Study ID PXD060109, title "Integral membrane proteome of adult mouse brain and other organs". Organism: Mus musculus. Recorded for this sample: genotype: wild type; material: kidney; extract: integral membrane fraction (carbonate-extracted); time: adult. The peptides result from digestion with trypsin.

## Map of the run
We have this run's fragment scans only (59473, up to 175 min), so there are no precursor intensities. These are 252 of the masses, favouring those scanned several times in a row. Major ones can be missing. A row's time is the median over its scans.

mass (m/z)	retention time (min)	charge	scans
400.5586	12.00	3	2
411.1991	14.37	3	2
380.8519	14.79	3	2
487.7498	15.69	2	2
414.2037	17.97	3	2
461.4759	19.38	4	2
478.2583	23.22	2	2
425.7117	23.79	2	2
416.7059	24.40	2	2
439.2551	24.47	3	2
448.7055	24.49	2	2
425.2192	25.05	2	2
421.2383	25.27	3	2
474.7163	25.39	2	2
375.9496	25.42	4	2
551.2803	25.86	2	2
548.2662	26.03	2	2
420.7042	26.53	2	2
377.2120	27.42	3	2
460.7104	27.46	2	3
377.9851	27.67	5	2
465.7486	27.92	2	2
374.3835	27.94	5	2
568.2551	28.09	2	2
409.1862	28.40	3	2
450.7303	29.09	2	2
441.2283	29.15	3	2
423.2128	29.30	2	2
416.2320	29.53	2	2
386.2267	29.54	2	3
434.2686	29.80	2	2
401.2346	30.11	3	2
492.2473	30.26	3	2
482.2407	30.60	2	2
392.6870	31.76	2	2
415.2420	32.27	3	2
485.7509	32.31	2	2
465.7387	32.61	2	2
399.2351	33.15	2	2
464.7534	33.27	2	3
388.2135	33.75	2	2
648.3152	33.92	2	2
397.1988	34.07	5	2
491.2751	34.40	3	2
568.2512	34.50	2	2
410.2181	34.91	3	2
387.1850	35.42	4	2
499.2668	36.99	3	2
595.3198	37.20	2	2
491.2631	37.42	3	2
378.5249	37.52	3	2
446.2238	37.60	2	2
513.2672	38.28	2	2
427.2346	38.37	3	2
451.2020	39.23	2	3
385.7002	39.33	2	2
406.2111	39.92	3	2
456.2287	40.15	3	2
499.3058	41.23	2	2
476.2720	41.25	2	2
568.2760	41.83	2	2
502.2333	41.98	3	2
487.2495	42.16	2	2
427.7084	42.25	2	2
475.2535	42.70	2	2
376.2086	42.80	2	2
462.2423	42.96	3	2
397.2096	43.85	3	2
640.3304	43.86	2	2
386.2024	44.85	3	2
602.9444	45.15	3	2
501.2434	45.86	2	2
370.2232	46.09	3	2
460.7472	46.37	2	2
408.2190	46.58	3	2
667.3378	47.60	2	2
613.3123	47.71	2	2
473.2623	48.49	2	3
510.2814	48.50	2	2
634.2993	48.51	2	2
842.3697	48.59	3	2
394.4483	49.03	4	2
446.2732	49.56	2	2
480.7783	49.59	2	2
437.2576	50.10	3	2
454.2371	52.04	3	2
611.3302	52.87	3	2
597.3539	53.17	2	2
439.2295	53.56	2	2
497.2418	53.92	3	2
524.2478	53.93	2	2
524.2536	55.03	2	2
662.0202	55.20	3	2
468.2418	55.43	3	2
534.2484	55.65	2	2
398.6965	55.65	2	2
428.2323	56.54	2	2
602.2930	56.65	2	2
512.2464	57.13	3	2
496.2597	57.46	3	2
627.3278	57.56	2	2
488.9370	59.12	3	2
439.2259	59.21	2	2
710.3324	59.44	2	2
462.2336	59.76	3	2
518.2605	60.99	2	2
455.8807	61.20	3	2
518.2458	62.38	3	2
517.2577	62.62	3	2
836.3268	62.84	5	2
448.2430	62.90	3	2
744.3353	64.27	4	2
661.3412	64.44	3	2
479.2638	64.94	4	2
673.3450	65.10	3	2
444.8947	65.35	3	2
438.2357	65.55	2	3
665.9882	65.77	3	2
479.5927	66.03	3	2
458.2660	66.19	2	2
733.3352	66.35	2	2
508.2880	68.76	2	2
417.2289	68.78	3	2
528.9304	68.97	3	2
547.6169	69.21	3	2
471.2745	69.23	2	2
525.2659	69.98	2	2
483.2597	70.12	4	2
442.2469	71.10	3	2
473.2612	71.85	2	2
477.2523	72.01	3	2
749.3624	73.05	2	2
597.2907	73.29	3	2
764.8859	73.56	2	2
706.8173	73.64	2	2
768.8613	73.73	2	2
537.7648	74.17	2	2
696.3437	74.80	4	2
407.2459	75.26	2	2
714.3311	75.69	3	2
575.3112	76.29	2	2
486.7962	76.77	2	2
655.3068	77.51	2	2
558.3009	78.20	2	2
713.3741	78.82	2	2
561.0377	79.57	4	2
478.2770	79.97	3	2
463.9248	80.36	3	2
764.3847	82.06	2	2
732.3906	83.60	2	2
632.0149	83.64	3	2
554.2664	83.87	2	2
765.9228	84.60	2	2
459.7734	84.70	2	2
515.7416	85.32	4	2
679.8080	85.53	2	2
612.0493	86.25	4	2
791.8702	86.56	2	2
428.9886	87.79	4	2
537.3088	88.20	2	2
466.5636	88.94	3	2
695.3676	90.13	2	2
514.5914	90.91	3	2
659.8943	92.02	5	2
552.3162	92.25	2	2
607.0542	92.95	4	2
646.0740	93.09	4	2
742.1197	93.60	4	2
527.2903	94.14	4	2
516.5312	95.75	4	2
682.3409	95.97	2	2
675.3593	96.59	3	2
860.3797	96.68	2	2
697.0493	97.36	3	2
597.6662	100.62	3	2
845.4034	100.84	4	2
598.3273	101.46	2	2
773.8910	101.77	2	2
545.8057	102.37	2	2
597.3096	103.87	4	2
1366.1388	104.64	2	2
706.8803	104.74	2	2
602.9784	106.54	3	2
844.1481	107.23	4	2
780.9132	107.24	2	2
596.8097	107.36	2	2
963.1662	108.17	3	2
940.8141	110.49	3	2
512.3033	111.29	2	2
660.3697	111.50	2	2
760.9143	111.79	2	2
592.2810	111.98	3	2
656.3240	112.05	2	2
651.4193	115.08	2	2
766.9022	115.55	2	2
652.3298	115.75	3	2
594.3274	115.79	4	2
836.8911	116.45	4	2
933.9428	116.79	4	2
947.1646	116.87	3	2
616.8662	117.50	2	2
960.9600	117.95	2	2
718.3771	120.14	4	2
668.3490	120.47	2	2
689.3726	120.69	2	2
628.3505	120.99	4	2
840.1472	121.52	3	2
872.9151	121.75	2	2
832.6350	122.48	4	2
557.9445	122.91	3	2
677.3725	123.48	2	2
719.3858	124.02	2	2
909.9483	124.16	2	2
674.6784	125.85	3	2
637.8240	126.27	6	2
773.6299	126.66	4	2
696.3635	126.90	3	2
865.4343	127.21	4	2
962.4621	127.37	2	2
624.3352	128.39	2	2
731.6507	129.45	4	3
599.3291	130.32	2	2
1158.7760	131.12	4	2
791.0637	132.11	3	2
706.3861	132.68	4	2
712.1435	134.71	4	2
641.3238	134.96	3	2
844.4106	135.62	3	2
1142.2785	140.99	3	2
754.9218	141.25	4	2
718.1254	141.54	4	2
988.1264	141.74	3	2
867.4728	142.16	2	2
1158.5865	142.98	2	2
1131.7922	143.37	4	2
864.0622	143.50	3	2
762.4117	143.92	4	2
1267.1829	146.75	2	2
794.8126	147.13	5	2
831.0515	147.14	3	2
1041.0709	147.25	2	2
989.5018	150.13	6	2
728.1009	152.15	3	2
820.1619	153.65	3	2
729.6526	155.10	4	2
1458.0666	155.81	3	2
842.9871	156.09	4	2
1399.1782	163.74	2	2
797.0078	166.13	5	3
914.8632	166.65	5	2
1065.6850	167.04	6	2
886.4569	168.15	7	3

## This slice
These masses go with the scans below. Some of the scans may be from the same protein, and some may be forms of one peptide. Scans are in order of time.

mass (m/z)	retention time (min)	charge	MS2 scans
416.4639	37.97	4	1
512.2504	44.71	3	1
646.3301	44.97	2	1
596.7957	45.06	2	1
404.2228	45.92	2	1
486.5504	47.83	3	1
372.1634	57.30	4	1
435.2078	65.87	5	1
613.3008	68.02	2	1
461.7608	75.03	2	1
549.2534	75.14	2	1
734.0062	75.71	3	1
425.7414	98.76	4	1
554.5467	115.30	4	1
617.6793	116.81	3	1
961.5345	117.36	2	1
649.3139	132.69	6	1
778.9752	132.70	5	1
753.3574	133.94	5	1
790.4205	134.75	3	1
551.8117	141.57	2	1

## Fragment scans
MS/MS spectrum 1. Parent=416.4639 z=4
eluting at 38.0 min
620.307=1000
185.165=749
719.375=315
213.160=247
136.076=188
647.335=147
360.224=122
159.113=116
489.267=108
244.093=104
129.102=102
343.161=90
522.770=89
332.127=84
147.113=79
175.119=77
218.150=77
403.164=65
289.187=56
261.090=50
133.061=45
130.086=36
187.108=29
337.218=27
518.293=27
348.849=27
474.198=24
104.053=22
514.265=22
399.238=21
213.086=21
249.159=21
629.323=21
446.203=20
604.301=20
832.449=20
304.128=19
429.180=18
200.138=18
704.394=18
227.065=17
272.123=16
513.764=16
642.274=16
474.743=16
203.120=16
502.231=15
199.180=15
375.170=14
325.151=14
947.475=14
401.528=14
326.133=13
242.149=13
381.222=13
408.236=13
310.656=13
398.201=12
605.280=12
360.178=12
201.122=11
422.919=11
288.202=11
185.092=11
Best candidate: DQVIYPDGKEDQKK
How sure: 99%
Source protein: ATP-binding cassette sub-family D member 3 (Abcd3, P55096)
Labelled peaks: y(1)-H2O = 129.102, y(1)-NH3 = 130.086, immonium Y = 136.076, y(1) = 147.113, b(2)-NH3 = 227.065, b(2) = 244.093, b(3)-H2O = 325.151, b(3)-NH3 = 326.133, b(3) = 343.161, y(9)(3+) = 348.849, internal-PDGK = 398.201, y(9)-H2O(2+) = 513.764, y(4) = 518.293, y(9)(2+) = 522.770, y(10)(2+) = 604.301, y(5)-H2O = 629.323, internal-PDGKED = 642.274, y(5) = 647.335, y(7) = 832.449, y(8) = 947.475
Probable second peptide in the scan: IVMEAAAK (2+, m/z 416.73): b(2) = 213.160, y(2) = 218.150, y(3) = 289.187, y(4) = 360.224, y(5) = 489.267, y(6) = 620.307, y(7) = 719.375

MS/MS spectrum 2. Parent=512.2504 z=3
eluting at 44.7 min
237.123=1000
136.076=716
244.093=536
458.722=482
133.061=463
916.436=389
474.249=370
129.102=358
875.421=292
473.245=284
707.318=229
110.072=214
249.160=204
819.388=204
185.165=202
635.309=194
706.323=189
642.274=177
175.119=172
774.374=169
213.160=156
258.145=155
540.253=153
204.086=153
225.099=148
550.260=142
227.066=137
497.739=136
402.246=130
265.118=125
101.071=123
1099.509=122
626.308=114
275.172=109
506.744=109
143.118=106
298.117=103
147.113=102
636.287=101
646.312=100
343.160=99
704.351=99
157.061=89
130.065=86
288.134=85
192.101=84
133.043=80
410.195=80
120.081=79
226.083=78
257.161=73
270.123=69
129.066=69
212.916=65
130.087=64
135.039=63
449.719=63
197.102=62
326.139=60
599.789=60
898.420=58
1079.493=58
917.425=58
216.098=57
Relative to scan 1, this peptide measures about 128.10 Da lighter. Shared peaks include scan 1's b(2), b(3) and y(1). Shifted by that mass, divided by the ion's charge: scan 1's y(7) to 704.351 (y(6) here), y(8) to 819.388 (y(7) here), y(9)(2+) to 458.722 (y(8)(2+) here), y(10)(2+) to 540.253 (y(9)(2+) here).
Best candidate: DQVIYPDGKEDQK
How sure: 99%
Source protein: ATP-binding cassette sub-family D member 3 (Abcd3, P55096)
Labelled peaks: immonium Q = 101.071, y(1)-H2O = 129.102, y(1)-NH3 = 130.087, immonium Y = 136.076, y(1) = 147.113, a(2) = 216.098, b(2)-H2O = 226.083, b(2)-NH3 = 227.066, b(2) = 244.093, y(2)-H2O = 257.161, y(2)-NH3 = 258.145, y(2) = 275.172, b(3) = 343.160, y(7)(2+) = 410.195, y(8)-H2O(2+) = 449.719, y(8)(2+) = 458.722, y(9)(2+) = 540.253, internal-PDGKED = 642.274, y(6) = 704.351, y(7) = 819.388, y(8)-H2O = 898.420, y(8) = 916.436, y(9) = 1079.493

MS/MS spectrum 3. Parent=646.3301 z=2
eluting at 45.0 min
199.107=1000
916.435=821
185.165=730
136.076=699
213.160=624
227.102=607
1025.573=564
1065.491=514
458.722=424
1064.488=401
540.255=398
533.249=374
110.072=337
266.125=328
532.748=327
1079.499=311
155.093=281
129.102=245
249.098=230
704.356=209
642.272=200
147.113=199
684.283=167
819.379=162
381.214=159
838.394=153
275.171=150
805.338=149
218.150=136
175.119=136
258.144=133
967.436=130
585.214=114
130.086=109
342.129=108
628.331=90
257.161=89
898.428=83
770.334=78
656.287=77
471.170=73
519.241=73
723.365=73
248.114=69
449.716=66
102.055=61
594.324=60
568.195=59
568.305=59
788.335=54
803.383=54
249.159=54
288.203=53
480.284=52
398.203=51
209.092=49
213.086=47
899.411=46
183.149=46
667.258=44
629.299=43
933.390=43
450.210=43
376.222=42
Compared with scan 2, the neutral mass is about 243.08 Da lighter. The peaks in common include that scan's y(1), y(2), y(6), y(7), y(8), y(8)(2+), y(9) and y(9)(2+).
Best candidate: VIYPDGKEDQK
How sure: 99%
Source protein: ATP-binding cassette sub-family D member 3 (Abcd3, P55096)
Labelled peaks: immonium E = 102.055, y(1)-H2O = 129.102, y(1)-NH3 = 130.086, immonium Y = 136.076, y(1) = 147.113, a(2) = 185.165, b(2) = 213.160, y(2)-H2O = 257.161, y(2)-NH3 = 258.144, y(2) = 275.171, b(3) = 376.222, internal-PDGK = 398.203, y(8)-H2O(2+) = 449.716, y(8)-NH3(2+) = 450.210, y(8)(2+) = 458.722, y(4) = 519.241, y(9)(2+) = 540.255, internal-PDGKED = 642.272, y(6) = 704.356, y(7) = 819.379, y(8)-H2O = 898.428, y(8)-NH3 = 899.411, y(8) = 916.435, y(9) = 1079.499

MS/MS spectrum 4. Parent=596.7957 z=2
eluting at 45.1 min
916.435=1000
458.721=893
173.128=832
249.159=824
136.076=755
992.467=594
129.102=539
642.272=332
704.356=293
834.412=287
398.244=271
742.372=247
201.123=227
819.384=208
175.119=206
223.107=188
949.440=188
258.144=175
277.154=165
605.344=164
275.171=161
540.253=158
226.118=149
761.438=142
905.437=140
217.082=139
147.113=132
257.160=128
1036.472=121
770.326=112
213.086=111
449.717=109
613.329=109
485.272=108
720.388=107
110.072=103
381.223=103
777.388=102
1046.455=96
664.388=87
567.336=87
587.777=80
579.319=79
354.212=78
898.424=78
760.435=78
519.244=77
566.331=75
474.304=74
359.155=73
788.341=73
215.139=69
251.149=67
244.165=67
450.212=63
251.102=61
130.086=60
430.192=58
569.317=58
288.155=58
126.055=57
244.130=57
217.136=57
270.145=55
Relative to scan 3, the neutral mass is about 99.07 Da lighter. Shared peaks include that scan's y(1), y(2), y(4), y(6), y(7), y(8), y(8)(2+) and y(9)(2+). Shifted by that mass: scan 3's b(3) to 277.154 (b(2) here).
Best candidate: IYPDGKEDQK
How sure: 99%
Source protein: ATP-binding cassette sub-family D member 3 (Abcd3, P55096)
Labelled peaks: y(1)-H2O = 129.102, y(1)-NH3 = 130.086, immonium Y = 136.076, y(1) = 147.113, internal-PD = 213.086, a(2) = 249.159, y(2)-H2O = 257.160, y(2)-NH3 = 258.144, y(2) = 275.171, b(2) = 277.154, internal-DGKE = 430.192, y(8)-H2O(2+) = 449.717, y(8)-NH3(2+) = 450.212, y(8)(2+) = 458.721, y(4) = 519.244, y(9)(2+) = 540.253, internal-PDGKED = 642.272, y(6) = 704.356, y(7) = 819.384, y(8)-H2O = 898.424, y(8) = 916.435

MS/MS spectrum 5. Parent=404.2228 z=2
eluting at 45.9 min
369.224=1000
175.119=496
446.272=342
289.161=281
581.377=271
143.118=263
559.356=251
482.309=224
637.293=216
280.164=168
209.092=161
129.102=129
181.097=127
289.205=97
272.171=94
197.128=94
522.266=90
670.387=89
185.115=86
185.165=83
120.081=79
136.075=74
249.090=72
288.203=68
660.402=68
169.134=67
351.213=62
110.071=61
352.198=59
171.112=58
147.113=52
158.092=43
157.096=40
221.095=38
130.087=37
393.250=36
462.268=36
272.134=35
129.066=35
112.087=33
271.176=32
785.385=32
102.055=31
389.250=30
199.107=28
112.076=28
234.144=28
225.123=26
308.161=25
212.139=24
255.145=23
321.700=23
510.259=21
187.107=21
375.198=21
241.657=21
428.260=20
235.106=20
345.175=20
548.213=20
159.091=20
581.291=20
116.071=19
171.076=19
Best candidate: M(+15.99)TLGTLR
How sure: 99%
Source protein: ATP-binding cassette sub-family D member 3 (Abcd3, P55096)
Labelled peaks: immonium R-NH3 = 112.087, y(1)-NH3 = 158.092, y(1) = 175.119, a(2) = 221.095, b(2) = 249.090, y(2)-NH3 = 271.176, y(2) = 288.203, y(6)-H2O(2+) = 321.700, y(3) = 389.250, y(4)-H2O = 428.260, y(4) = 446.272, y(5) = 559.356, y(6) = 660.402

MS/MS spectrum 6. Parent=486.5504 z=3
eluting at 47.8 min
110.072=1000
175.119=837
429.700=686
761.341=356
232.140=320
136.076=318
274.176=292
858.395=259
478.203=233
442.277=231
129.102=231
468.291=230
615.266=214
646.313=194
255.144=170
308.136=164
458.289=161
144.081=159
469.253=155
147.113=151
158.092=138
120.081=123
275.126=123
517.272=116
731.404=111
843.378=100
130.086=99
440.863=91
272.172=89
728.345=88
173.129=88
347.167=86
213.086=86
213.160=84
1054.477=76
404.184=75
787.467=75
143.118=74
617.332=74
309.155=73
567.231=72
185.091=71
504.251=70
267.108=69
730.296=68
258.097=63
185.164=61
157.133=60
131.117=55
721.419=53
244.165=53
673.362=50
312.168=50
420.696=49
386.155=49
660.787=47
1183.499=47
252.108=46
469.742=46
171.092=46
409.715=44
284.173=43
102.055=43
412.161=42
Best candidate: HHEYYLHMDGR
How sure: 99%
Source protein: ATP-binding cassette sub-family D member 3 (Abcd3, P55096)
Labelled peaks: immonium E = 102.055, immonium H = 110.072, immonium Y = 136.076, y(1)-NH3 = 158.092, y(1) = 175.119, y(2) = 232.140, internal-HE = 267.108, b(2) = 275.126, y(5)(2+) = 308.136, y(3) = 347.167, b(3)-H2O = 386.155, y(10)(3+) = 440.863, y(4) = 478.203, b(4) = 567.231, y(5) = 615.266, y(10)(2+) = 660.787, y(6) = 728.345, b(5) = 730.296, b(6) = 843.378, y(8) = 1054.477

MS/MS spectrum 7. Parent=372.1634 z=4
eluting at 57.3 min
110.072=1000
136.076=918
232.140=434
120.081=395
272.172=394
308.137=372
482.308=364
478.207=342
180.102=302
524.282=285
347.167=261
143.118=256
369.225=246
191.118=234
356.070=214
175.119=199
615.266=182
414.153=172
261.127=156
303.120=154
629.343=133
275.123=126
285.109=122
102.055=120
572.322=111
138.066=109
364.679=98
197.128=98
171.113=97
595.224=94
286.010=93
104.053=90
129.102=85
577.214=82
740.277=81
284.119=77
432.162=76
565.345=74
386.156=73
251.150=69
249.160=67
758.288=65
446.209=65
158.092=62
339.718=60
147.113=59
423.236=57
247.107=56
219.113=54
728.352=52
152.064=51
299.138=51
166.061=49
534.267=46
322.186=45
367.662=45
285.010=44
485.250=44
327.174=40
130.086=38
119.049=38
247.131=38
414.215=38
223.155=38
Relative to scan 6, the neutral mass is about 28.00 Da heavier. Shared peaks include scan 6's y(1), y(2), y(3), y(4), y(5), y(5)(2+) and y(6). Moved by the same mass: that scan's b(2) to 303.120, b(4) to 595.224, b(5) to 758.288.
Best candidate: (+27.99)-HHEYYLHMDGR
How sure: 85%
Other contenders: anything else (confidence 15%)
Source protein: ATP-binding cassette sub-family D member 3 (Abcd3, P55096)
Labelled peaks: immonium E = 102.055, immonium M = 104.053, immonium H = 110.072, immonium Y = 136.076, a(1) = 138.066, b(2)(2+) = 152.064, y(1)-NH3 = 158.092, b(1) = 166.061, y(1) = 175.119, internal-LH-CO = 223.155, y(2) = 232.140, internal-LH = 251.150, a(2) = 275.123, b(2)-H2O = 285.109, b(2) = 303.120, y(5)(2+) = 308.137, y(3) = 347.167, y(6)(2+) = 364.679, prec-H2O(4+) = 367.662, b(3)-H2O = 414.153, internal-YLH = 414.215, b(3) = 432.162, y(7)(2+) = 446.209, y(4) = 478.207, b(4)-H2O = 577.214, b(4) = 595.224, y(5) = 615.266, y(6) = 728.352, b(5)-H2O = 740.277, b(5) = 758.288

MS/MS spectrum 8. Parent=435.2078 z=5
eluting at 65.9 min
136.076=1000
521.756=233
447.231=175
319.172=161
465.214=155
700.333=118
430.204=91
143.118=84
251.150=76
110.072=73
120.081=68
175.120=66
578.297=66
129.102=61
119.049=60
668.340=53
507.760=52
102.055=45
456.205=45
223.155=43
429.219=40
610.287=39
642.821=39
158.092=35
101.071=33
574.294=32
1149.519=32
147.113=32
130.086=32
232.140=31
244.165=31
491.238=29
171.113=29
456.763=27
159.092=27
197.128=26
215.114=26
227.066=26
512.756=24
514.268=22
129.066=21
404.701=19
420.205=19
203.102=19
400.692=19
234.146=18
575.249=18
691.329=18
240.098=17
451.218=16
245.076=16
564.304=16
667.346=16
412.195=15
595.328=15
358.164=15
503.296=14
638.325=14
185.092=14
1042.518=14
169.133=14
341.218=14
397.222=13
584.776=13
Best candidate: HLHSTHSELLEDYYQSGR
How sure: 99%
Source protein: ATP-binding cassette sub-family D member 3 (Abcd3, P55096)
Labelled peaks: immonium Q = 101.071, immonium E = 102.055, immonium H = 110.072, immonium Y = 136.076, y(1)-NH3 = 158.092, y(1) = 175.120, y(2)-NH3 = 215.114, a(2) = 223.155, internal-ED-H2O = 227.066, y(2) = 232.140, internal-ED = 245.076, b(2) = 251.150, y(3) = 319.172, b(7)(2+) = 400.692, y(4)-H2O = 429.219, y(4)-NH3 = 430.204, y(4) = 447.231, b(8)-H2O(2+) = 456.205, b(8)(2+) = 465.214, b(9)-H2O(2+) = 512.756, b(9)(2+) = 521.756, b(10)(2+) = 578.297, y(5) = 610.287, b(11)(2+) = 642.821, b(12)-H2O(2+) = 691.329, b(12)(2+) = 700.333

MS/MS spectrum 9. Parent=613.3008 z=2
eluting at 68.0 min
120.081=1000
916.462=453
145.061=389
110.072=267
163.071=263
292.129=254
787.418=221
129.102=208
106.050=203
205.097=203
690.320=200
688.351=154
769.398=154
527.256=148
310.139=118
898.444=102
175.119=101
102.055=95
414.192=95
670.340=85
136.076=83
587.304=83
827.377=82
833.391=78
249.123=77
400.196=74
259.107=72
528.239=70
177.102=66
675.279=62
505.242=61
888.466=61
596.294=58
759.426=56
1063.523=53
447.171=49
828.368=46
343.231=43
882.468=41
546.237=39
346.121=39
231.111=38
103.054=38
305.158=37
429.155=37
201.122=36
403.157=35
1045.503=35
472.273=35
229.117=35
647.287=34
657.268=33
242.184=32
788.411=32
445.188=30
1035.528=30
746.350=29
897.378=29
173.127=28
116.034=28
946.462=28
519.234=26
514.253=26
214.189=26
Best candidate: KITEDTVEFGS
How sure: 99%
Source protein: ATP-binding cassette sub-family D member 3 (Abcd3, P55096)
Labelled peaks: immonium E = 102.055, y(1) = 106.050, immonium F = 120.081, y(2)-H2O = 145.061, y(2) = 163.071, internal-TV-CO = 173.127, internal-FG-CO = 177.102, internal-TV = 201.122, internal-FG = 205.097, a(2) = 214.189, internal-VE = 229.117, b(2) = 242.184, y(3)-H2O = 292.129, y(3) = 310.139, b(3) = 343.231, internal-TEDT = 447.171, b(4) = 472.273, b(5) = 587.304, b(6)-H2O = 670.340, b(6) = 688.351, a(7) = 759.426, b(7)-H2O = 769.398, b(7) = 787.418, a(8) = 888.466, b(8)-H2O = 898.444, b(8) = 916.462, a(9) = 1035.528, b(9)-H2O = 1045.503, b(9) = 1063.523

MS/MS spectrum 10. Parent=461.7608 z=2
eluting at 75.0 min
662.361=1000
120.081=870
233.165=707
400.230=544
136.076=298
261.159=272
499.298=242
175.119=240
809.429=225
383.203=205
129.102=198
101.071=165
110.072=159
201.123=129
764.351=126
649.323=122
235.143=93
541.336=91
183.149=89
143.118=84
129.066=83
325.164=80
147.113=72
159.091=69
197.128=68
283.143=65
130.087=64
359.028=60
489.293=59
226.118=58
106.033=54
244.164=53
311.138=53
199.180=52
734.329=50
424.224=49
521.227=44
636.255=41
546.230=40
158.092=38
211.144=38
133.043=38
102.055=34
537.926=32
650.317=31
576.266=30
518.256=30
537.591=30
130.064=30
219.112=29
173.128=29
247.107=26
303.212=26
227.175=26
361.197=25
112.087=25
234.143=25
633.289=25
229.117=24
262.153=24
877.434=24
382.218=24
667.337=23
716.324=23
Best candidate: LFYVPQR
How sure: 98%
Source protein: ATP-binding cassette sub-family D member 3 (Abcd3, P55096)
Labelled peaks: immonium Q = 101.071, immonium R-NH3 = 112.087, immonium F = 120.081, immonium Y = 136.076, y(1)-NH3 = 158.092, y(1) = 175.119, internal-VP = 197.128, internal-PQ = 226.118, a(2) = 233.165, b(2) = 261.159, internal-FY-CO = 283.143, internal-FY = 311.138, y(3)-H2O = 382.218, y(3)-NH3 = 383.203, y(3) = 400.230, b(3) = 424.224, y(4) = 499.298, y(5) = 662.361, y(6) = 809.429

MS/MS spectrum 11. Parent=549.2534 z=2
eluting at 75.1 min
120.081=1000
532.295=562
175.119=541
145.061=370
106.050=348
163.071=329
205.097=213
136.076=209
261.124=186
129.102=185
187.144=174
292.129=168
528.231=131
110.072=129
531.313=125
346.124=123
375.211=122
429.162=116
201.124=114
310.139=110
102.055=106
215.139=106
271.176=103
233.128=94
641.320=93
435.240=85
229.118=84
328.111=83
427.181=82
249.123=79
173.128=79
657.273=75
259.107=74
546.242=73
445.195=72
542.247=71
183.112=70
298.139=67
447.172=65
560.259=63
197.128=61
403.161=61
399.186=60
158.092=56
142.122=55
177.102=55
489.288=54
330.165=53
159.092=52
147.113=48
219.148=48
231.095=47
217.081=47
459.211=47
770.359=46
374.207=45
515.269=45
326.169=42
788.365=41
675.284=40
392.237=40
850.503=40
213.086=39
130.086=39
Against scan 9, the neutral mass is about 128.09 Da lighter. The peaks in common include scan 9's y(1), y(2) and y(3). Shifted by that mass: scan 9's b(3) to 215.139 (b(2) here), b(5) to 459.211 (b(4) here), b(6) to 560.259 (b(5) here), b(8) to 788.365 (b(7) here).
Best candidate: ITEDTVEFGS
How sure: 99%
Source protein: ATP-binding cassette sub-family D member 3 (Abcd3, P55096)
Labelled peaks: immonium E = 102.055, y(1) = 106.050, immonium F = 120.081, y(2)-H2O = 145.061, y(2) = 163.071, a(2) = 187.144, b(2)-H2O = 197.128, b(2) = 215.139, y(3)-H2O = 292.129, y(3) = 310.139, b(3)-H2O = 326.169, internal-TVE = 330.165, internal-TED = 346.124, internal-EDTV = 445.195, internal-TEDT = 447.172, b(4) = 459.211, b(5)-H2O = 542.247, b(5) = 560.259, b(6)-H2O = 641.320, b(7)-H2O = 770.359, b(7) = 788.365

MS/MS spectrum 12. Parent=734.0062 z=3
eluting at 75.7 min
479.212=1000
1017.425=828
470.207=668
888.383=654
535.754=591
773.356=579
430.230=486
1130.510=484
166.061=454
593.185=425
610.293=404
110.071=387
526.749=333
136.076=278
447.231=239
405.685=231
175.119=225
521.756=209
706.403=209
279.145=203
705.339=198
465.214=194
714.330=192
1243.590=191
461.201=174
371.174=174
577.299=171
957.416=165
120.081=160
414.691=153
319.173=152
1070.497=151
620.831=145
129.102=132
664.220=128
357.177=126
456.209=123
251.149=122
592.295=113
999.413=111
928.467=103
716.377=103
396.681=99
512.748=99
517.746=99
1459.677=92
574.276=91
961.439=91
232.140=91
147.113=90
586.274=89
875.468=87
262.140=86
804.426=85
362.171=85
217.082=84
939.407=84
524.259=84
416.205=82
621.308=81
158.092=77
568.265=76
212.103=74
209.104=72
Relative to scan 8, this peptide measures about 27.99 Da heavier. The peaks in common include scan 8's y(1), y(2), y(3), y(4) and y(5). Shifted by that mass, divided by the ion's charge: that scan's b(2) to 279.145, b(7)(2+) to 414.691, b(8)(2+) to 479.212, b(9)(2+) to 535.754, b(10)(2+) to 592.295.
Best candidate: (+27.99)-HLHSTHSELLEDYYQSGR
How sure: 85%
Other contenders: anything else (confidence 15%)
Source protein: ATP-binding cassette sub-family D member 3 (Abcd3, P55096)
Labelled peaks: immonium H = 110.071, immonium Y = 136.076, y(1)-NH3 = 158.092, b(1) = 166.061, y(1) = 175.119, internal-SE = 217.082, y(2) = 232.140, a(2) = 251.149, b(2) = 279.145, y(3) = 319.173, b(6)-H2O(2+) = 362.171, b(6)(2+) = 371.174, b(7)-H2O(2+) = 405.685, b(7)(2+) = 414.691, b(3) = 416.205, y(4) = 447.231, b(8)-H2O(2+) = 470.207, b(8)(2+) = 479.212, b(9)-H2O(2+) = 526.749, b(9)(2+) = 535.754, b(5)-H2O = 586.274, b(10)(2+) = 592.295, y(5) = 610.293, b(12)(2+) = 714.330, y(6) = 773.356, y(7) = 888.383, b(8)-H2O = 939.407, b(8) = 957.416, y(16)(2+) = 961.439, y(8)-H2O = 999.413, y(8) = 1017.425, b(9) = 1070.497, y(9) = 1130.510, y(10) = 1243.590, y(12) = 1459.677

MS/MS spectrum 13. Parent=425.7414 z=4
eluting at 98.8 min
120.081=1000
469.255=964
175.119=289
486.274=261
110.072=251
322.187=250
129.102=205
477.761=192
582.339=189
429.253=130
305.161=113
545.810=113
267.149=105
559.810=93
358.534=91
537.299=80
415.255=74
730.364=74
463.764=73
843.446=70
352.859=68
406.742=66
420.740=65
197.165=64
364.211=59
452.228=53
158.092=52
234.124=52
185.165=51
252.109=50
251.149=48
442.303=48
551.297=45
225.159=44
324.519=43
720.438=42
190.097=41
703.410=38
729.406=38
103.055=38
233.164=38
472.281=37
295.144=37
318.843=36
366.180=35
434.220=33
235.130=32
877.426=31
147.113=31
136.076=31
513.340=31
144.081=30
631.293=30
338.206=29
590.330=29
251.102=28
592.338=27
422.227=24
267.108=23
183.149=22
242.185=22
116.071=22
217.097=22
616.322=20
Best candidate: KLVEHLHNFIFFR
How sure: 99%
Source protein: ATP-binding cassette sub-family D member 3 (Abcd3, P55096)
Labelled peaks: immonium H = 110.072, immonium F = 120.081, y(1)-NH3 = 158.092, y(1) = 175.119, b(2)-NH3 = 225.159, y(3)(2+) = 235.130, b(2) = 242.185, internal-HL = 251.149, internal-HN = 252.109, internal-EH = 267.108, internal-FF-CO = 267.149, internal-FF = 295.144, y(2)-NH3 = 305.161, y(2) = 322.187, b(8)(3+) = 324.519, internal-VEH = 366.180, b(7)-NH3(2+) = 420.740, y(6)(2+) = 422.227, b(7)(2+) = 429.253, y(3)-NH3 = 452.228, y(3) = 469.255, b(8)-NH3(2+) = 477.761, b(8)(2+) = 486.274, b(9)-NH3(2+) = 551.297, b(9)(2+) = 559.810, y(4) = 582.339, b(5)-NH3 = 590.330, b(6)-NH3 = 703.410, b(6) = 720.438, y(5) = 729.406, y(6) = 843.446

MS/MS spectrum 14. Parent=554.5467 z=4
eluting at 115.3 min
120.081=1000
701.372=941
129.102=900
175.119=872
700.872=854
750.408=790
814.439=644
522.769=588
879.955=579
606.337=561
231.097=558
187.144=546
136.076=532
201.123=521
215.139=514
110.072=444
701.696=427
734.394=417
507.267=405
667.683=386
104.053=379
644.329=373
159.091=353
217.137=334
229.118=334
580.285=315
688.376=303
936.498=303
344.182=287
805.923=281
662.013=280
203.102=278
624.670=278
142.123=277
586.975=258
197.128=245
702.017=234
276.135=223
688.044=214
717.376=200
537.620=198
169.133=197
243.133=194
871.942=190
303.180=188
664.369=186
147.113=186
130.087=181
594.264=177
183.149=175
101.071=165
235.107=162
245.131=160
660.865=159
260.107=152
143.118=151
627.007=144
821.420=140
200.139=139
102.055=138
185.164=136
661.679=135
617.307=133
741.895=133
Best candidate: ITELMQVLKDLNHGRYER
How sure: 99%
Source protein: ATP-binding cassette sub-family D member 3 (Abcd3, P55096)
Labelled peaks: immonium Q = 101.071, immonium E = 102.055, immonium M = 104.053, immonium H = 110.072, immonium Y = 136.076, y(1) = 175.119, a(2) = 187.144, b(2)-H2O = 197.128, internal-DL-CO = 201.123, internal-TE-CO = 203.102, b(2) = 215.139, internal-LM-CO = 217.137, internal-DL = 229.118, internal-TE = 231.097, internal-EL = 243.133, internal-LM = 245.131, internal-MQ = 260.107, b(3) = 344.182, y(8)(2+) = 522.769, y(9)(2+) = 580.285, y(14)(3+) = 586.975, y(15)(3+) = 624.670, y(10)(2+) = 644.329, y(16)(3+) = 667.683, y(11)(2+) = 700.872, y(17)(3+) = 701.372, y(12)-NH3(2+) = 741.895, y(12)(2+) = 750.408, y(13)-NH3(2+) = 805.923, y(13)(2+) = 814.439, y(14)(2+) = 879.955, y(15)(2+) = 936.498

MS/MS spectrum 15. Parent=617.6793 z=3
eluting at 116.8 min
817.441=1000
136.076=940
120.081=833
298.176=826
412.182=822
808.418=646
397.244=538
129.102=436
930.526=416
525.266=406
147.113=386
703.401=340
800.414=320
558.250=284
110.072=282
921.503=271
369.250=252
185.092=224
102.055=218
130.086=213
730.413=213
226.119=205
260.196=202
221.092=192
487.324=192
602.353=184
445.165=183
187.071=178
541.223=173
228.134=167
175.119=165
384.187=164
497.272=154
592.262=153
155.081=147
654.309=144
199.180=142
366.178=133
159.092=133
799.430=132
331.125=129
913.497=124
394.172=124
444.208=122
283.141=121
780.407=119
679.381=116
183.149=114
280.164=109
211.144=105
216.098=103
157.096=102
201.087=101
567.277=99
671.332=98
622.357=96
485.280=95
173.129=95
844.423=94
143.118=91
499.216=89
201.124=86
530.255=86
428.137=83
Best candidate: SPLVPGAGEIINTDNIIK
How sure: 99%
Source protein: ATP-binding cassette sub-family D member 3 (Abcd3, P55096)
Labelled peaks: immonium E = 102.055, y(1)-H2O = 129.102, y(1)-NH3 = 130.086, y(1) = 147.113, internal-PG = 155.081, a(2) = 157.096, internal-PL-CO = 183.149, b(2) = 185.092, internal-GE = 187.071, internal-PL = 211.144, internal-NT = 216.098, internal-PGA = 226.119, internal-IN = 228.134, y(2) = 260.196, b(3)-H2O = 280.164, internal-PGAG = 283.141, b(3) = 298.176, internal-NTD = 331.125, a(4) = 369.250, b(4) = 397.244, internal-PGAGE = 412.182, internal-INTD = 444.208, internal-NTDN = 445.165, y(4) = 487.324, internal-PGAGEI = 525.266, y(5) = 602.353, b(7) = 622.357, b(8) = 679.381, y(6) = 703.401, y(7)-H2O = 799.430, y(7)-NH3 = 800.414, b(9) = 808.418, y(7) = 817.441, y(8)-NH3 = 913.497, b(10) = 921.503, y(8) = 930.526

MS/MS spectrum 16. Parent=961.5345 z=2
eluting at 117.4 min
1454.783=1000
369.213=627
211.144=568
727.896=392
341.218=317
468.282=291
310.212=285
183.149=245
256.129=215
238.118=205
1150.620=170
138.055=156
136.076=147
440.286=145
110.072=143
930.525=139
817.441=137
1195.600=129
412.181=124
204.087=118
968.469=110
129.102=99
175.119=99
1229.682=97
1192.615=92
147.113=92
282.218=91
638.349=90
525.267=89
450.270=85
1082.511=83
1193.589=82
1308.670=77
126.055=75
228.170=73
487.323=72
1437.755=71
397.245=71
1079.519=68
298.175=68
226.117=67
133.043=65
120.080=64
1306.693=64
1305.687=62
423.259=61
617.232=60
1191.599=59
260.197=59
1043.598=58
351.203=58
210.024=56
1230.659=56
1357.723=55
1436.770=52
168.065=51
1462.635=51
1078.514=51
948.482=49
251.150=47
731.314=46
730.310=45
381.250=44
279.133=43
Compared with scan 15, this peptide measures about 71.04 Da heavier. Shared peaks include scan 15's y(1), y(2), y(4), y(7) and y(8). Moved by the same mass: that scan's b(2) to 256.129 (b(3) here), b(3) to 369.213 (b(4) here), b(4) to 468.282 (b(5) here).
Best candidate: ASPLVPGAGEIINTDNIIK
How sure: 99%
Source protein: ATP-binding cassette sub-family D member 3 (Abcd3, P55096)
Labelled peaks: y(1)-H2O = 129.102, y(1) = 147.113, internal-PL-CO = 183.149, internal-PL = 211.144, internal-PGA = 226.117, b(3)-H2O = 238.118, b(3) = 256.129, y(2) = 260.197, internal-SPL = 298.175, internal-PLV = 310.212, a(4) = 341.218, b(4)-H2O = 351.203, b(4) = 369.213, internal-SPLV = 397.245, internal-PGAGE = 412.181, a(5) = 440.286, b(5)-H2O = 450.270, b(5) = 468.282, y(4) = 487.323, internal-PGAGEI = 525.267, y(14)(2+) = 727.896, y(7) = 817.441, y(8) = 930.525, y(11) = 1229.682, y(13) = 1357.723, y(14)-H2O = 1436.770, y(14)-NH3 = 1437.755, y(14) = 1454.783

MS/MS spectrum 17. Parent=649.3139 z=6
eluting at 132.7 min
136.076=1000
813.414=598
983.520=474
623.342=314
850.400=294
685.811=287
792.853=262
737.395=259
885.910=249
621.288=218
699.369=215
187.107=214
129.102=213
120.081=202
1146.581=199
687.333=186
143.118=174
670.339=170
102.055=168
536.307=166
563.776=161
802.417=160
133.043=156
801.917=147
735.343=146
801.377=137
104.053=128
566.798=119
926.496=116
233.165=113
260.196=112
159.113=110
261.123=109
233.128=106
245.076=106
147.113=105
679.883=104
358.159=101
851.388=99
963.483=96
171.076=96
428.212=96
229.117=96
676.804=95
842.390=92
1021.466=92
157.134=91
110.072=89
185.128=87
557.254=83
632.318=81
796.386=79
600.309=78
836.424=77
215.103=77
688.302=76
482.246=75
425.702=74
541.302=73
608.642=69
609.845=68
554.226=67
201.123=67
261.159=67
Best candidate: LFYHKPQFAILDEC(+57.02)TSAVSVDVEDYIYSHC(+57.02)RK
How sure: 99%
Source protein: ATP-binding cassette sub-family D member 3 (Abcd3, P55096)
Labelled peaks: immonium E = 102.055, immonium H = 110.072, immonium F = 120.081, y(1)-H2O = 129.102, immonium C(cam) = 133.043, immonium Y = 136.076, y(1) = 147.113, internal-VS-CO = 159.113, internal-VS = 187.107, internal-LD-CO = 201.123, internal-VD = 215.103, internal-LD = 229.117, a(2) = 233.165, internal-DE = 245.076, b(2) = 261.159, internal-LDE = 358.159, y(6)(2+) = 425.702, y(7)(2+) = 482.246, y(8)(2+) = 563.776, b(9)(2+) = 566.798, y(4) = 600.309, y(9)(2+) = 621.288, b(10)(2+) = 623.342, y(10)-H2O(2+) = 676.804, b(11)(2+) = 679.883, y(10)(2+) = 685.811, y(5) = 687.333, y(11)(2+) = 735.343, b(12)(2+) = 737.395, y(12)(2+) = 792.853, b(13)(2+) = 801.917, b(13)(2+) 13C = 802.417, y(13)(2+) = 842.390, y(6) = 850.400, y(14)(2+) = 885.910, y(7) = 963.483
Probable second peptide in the scan: IAQDLEMYGINYFEIK (3+, m/z 649.66): b(2) = 185.128, y(2) = 260.196, b(4) = 428.212, y(4) = 536.307, b(6) = 670.339, y(5) = 699.369, b(7) = 801.377, y(6) = 813.414, y(7) = 926.496, y(8) = 983.520, b(9) = 1021.466, y(9) = 1146.581

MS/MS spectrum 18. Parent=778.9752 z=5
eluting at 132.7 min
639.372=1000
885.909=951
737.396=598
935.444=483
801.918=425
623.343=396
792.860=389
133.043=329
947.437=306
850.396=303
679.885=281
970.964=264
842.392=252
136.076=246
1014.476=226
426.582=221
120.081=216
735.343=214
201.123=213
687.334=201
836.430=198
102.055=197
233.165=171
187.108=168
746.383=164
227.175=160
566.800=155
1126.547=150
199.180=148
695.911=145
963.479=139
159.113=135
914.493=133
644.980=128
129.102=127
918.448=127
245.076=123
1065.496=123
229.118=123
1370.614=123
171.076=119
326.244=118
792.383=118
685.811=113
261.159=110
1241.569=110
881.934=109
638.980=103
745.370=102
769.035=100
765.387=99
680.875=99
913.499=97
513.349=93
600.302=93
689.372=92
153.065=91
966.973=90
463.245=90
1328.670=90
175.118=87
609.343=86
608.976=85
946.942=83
Same neutral mass as scan 17, at another charge and at about the same time. The peaks in common include scan 17's y(5), y(6), y(7), y(10)(2+), y(11)(2+), y(12)(2+), y(13)(2+) and y(14)(2+).
Best candidate: LFYHKPQFAILDEC(+57.02)TSAVSVDVEDYIYSHC(+57.02)RK
How sure: 99%
Source protein: ATP-binding cassette sub-family D member 3 (Abcd3, P55096)
Labelled peaks: immonium E = 102.055, immonium F = 120.081, y(1)-H2O = 129.102, immonium C(cam) = 133.043, immonium Y = 136.076, internal-VS-CO = 159.113, internal-VS = 187.108, internal-IL-CO = 199.180, internal-LD-CO = 201.123, internal-IL = 227.175, internal-LD = 229.118, a(2) = 233.165, internal-DE = 245.076, b(2) = 261.159, y(3) = 463.245, b(9)(2+) = 566.800, y(4) = 600.302, b(10)(2+) = 623.343, b(11)(2+) = 679.885, y(10)(2+) = 685.811, y(5) = 687.334, b(5) = 689.372, y(11)(2+) = 735.343, b(12)(2+) = 737.396, y(12)(2+) = 792.860, b(13)(2+) = 801.918, y(13)(2+) = 842.392, y(6) = 850.396, b(14)(2+) = 881.934, y(14)(2+) = 885.909, b(7) = 914.493, y(15)(2+) = 935.444, y(7) = 963.479, b(16)-H2O(2+) = 966.973, y(16)(2+) = 970.964, y(17)(2+) = 1014.476, y(8) = 1126.547, y(9) = 1241.569, y(10) = 1370.614

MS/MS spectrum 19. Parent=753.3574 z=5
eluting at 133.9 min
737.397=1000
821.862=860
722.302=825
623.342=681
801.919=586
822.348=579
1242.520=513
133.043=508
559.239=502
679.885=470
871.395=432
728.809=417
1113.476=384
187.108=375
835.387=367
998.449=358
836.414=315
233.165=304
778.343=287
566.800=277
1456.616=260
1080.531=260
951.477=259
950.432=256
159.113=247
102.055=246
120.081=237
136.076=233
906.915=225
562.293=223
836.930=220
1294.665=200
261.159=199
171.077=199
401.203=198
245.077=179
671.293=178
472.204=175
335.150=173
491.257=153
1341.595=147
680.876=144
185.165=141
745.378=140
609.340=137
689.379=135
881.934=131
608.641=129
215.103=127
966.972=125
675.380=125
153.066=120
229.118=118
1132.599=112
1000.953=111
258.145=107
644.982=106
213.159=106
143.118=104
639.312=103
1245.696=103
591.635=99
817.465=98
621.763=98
Compared with scan 18, this peptide measures about 128.09 Da lighter. Shared peaks include that scan's b(2), b(5), b(9)(2+), b(10)(2+), b(11)(2+), b(12)(2+), b(13)(2+) and b(14)(2+). Moved by the same mass: that scan's y(3) to 335.150 (y(2) here), y(4) to 472.204 (y(3) here), y(5) to 559.239 (y(4) here), y(6) to 722.302 (y(5) here), y(7) to 835.387 (y(6) here).
Best candidate: LFYHKPQFAILDEC(+57.02)TSAVSVDVEDYIYSHC(+57.02)R
How sure: 99%
Source protein: ATP-binding cassette sub-family D member 3 (Abcd3, P55096)
Labelled peaks: immonium E = 102.055, immonium F = 120.081, immonium C(cam) = 133.043, immonium Y = 136.076, internal-VS-CO = 159.113, internal-VS = 187.108, internal-VD = 215.103, internal-LD = 229.118, a(2) = 233.165, internal-DE = 245.077, internal-SAV = 258.145, b(2) = 261.159, y(2) = 335.150, internal-VSVD = 401.203, y(3) = 472.204, y(4) = 559.239, b(9)(2+) = 566.800, y(9)(2+) = 621.763, b(10)(2+) = 623.342, y(10)(2+) = 671.293, b(11)(2+) = 679.885, b(5) = 689.379, y(5) = 722.302, y(11)(2+) = 728.809, b(12)(2+) = 737.397, y(12)(2+) = 778.343, b(13)(2+) = 801.919, y(13)(2+) = 821.862, y(6) = 835.387, y(14)(2+) = 871.395, b(14)(2+) = 881.934, y(15)(2+) = 906.915, y(16)(2+) = 950.432, b(16)-H2O(2+) = 966.972, y(7) = 998.449, y(17)(2+) = 1000.953, y(8) = 1113.476, b(9) = 1132.599, y(9) = 1242.520, y(10) = 1341.595, y(11) = 1456.616
Probable second peptide in the scan: LVTLEEFLASTQR (2+, m/z 753.91): b(2) = 213.159, y(4) = 491.257, y(5) = 562.293, y(6) = 675.380, y(9) = 1080.531, y(11) = 1294.665

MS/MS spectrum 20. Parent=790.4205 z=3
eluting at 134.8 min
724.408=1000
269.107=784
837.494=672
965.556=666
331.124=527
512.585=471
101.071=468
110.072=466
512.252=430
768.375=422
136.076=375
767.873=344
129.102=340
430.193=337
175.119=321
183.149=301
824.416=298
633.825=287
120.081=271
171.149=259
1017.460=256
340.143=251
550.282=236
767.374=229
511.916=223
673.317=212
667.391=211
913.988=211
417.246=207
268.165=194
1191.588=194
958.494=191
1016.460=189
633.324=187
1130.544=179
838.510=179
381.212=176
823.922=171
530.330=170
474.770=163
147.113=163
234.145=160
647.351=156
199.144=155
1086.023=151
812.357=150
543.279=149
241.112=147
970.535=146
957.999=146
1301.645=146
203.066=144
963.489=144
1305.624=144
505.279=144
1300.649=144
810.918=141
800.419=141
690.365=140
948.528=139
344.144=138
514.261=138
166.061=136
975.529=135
Best candidate: SDQVLKEYLDNVQLGHILER
How sure: 99%
Source protein: ATP-binding cassette sub-family D member 3 (Abcd3, P55096)
Labelled peaks: immonium Q = 101.071, immonium H = 110.072, immonium Y = 136.076, y(1) = 175.119, b(2) = 203.066, b(3) = 331.124, y(3) = 417.246, b(4) = 430.193, y(8)-NH3(2+) = 474.770, y(4) = 530.330, b(5) = 543.279, y(11)(2+) = 647.351, y(5) = 667.391, y(6) = 724.408, b(7) = 800.419, y(7) = 837.494, y(15)(2+) = 913.988, y(8)-NH3 = 948.528, b(8) = 963.489, y(8) = 965.556, y(16)(2+) = 970.535, b(10) = 1191.588, b(11) = 1305.624

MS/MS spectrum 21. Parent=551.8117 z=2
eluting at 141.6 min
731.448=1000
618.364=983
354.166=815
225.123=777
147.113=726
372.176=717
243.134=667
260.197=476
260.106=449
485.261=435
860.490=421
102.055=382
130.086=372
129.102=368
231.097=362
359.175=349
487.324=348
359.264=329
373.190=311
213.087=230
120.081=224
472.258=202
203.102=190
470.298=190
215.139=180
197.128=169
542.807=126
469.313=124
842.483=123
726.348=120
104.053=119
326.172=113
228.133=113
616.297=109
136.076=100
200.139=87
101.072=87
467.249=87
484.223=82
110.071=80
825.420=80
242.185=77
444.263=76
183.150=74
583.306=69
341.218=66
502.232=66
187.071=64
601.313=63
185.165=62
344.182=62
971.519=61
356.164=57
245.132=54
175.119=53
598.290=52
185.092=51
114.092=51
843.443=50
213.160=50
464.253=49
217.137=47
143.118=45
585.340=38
Best candidate: (+27.99)-ITELMQVLK
How sure: 90%
Source protein: ATP-binding cassette sub-family D member 3 (Abcd3, P55096)
Labelled peaks: immonium Q = 101.072, immonium E = 102.055, immonium M = 104.053, a(1) = 114.092, y(1)-H2O = 129.102, y(1)-NH3 = 130.086, y(1) = 147.113, internal-VL-CO = 185.165, internal-QV-CO = 200.139, internal-TE-CO = 203.102, internal-TE-H2O = 213.087, internal-VL = 213.160, a(2) = 215.139, internal-LM-CO = 217.137, b(2)-H2O = 225.123, internal-QV = 228.133, internal-TE = 231.097, y(2)-H2O = 242.185, b(2) = 243.134, internal-LM = 245.132, internal-MQ = 260.106, y(2) = 260.197, internal-QVL = 341.218, a(3) = 344.182, b(3)-H2O = 354.166, internal-MQV = 359.175, y(3) = 359.264, b(3) = 372.176, internal-LMQ = 373.190, b(4)-H2O = 467.249, y(4)-H2O = 469.313, y(4)-NH3 = 470.298, internal-LMQV = 472.258, b(4) = 485.261, y(4) = 487.324, internal-ELMQ = 502.232, prec-H2O(2+) = 542.807, b(5)-H2O = 598.290, b(5) = 616.297, y(5) = 618.364, b(6)-H2O = 726.348, y(6) = 731.448, b(7)-H2O = 825.420, y(7)-H2O = 842.483, y(7) = 860.490

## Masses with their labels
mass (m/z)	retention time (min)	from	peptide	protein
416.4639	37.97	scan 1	DQVIYPDGKEDQKK	Abcd3
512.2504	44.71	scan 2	DQVIYPDGKEDQK	Abcd3
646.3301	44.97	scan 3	VIYPDGKEDQK	Abcd3
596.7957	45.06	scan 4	IYPDGKEDQK	Abcd3
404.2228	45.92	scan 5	M(+15.99)TLGTLR	Abcd3
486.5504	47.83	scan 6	HHEYYLHMDGR	Abcd3
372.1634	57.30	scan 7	(+27.99)-HHEYYLHMDGR	Abcd3
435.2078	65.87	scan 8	HLHSTHSELLEDYYQSGR	Abcd3
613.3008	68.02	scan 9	KITEDTVEFGS	Abcd3
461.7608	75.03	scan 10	LFYVPQR	Abcd3
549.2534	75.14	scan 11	ITEDTVEFGS	Abcd3
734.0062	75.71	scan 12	(+27.99)-HLHSTHSELLEDYYQSGR	Abcd3
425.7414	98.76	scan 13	KLVEHLHNFIFFR	Abcd3
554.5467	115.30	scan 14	ITELMQVLKDLNHGRYER	Abcd3
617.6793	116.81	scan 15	SPLVPGAGEIINTDNIIK	Abcd3
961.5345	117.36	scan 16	ASPLVPGAGEIINTDNIIK	Abcd3
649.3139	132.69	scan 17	LFYHKPQFAILDEC(+57.02)TSAVSVDVEDYIYSHC(+57.02)RK	Abcd3
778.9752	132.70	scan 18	LFYHKPQFAILDEC(+57.02)TSAVSVDVEDYIYSHC(+57.02)RK	Abcd3
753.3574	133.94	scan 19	LFYHKPQFAILDEC(+57.02)TSAVSVDVEDYIYSHC(+57.02)R	Abcd3
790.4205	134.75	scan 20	SDQVLKEYLDNVQLGHILER	Abcd3
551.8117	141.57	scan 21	(+27.99)-ITELMQVLK	Abcd3

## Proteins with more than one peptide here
- Scans 1, 2, 3, 4, 5, 6, 7, 8, 9, 10, 11, 12, 13, 14, 15, 16, 17, 18, 19, 20 and 21: 18 peptides of ATP-binding cassette sub-family D member 3 (Abcd3, P55096). These scans cover residues 298-310, 345-362, 391-408, 423-441, 505-511, 514-534, 538-557, 584-615, 632-642 and 649-659 of its 659 residues.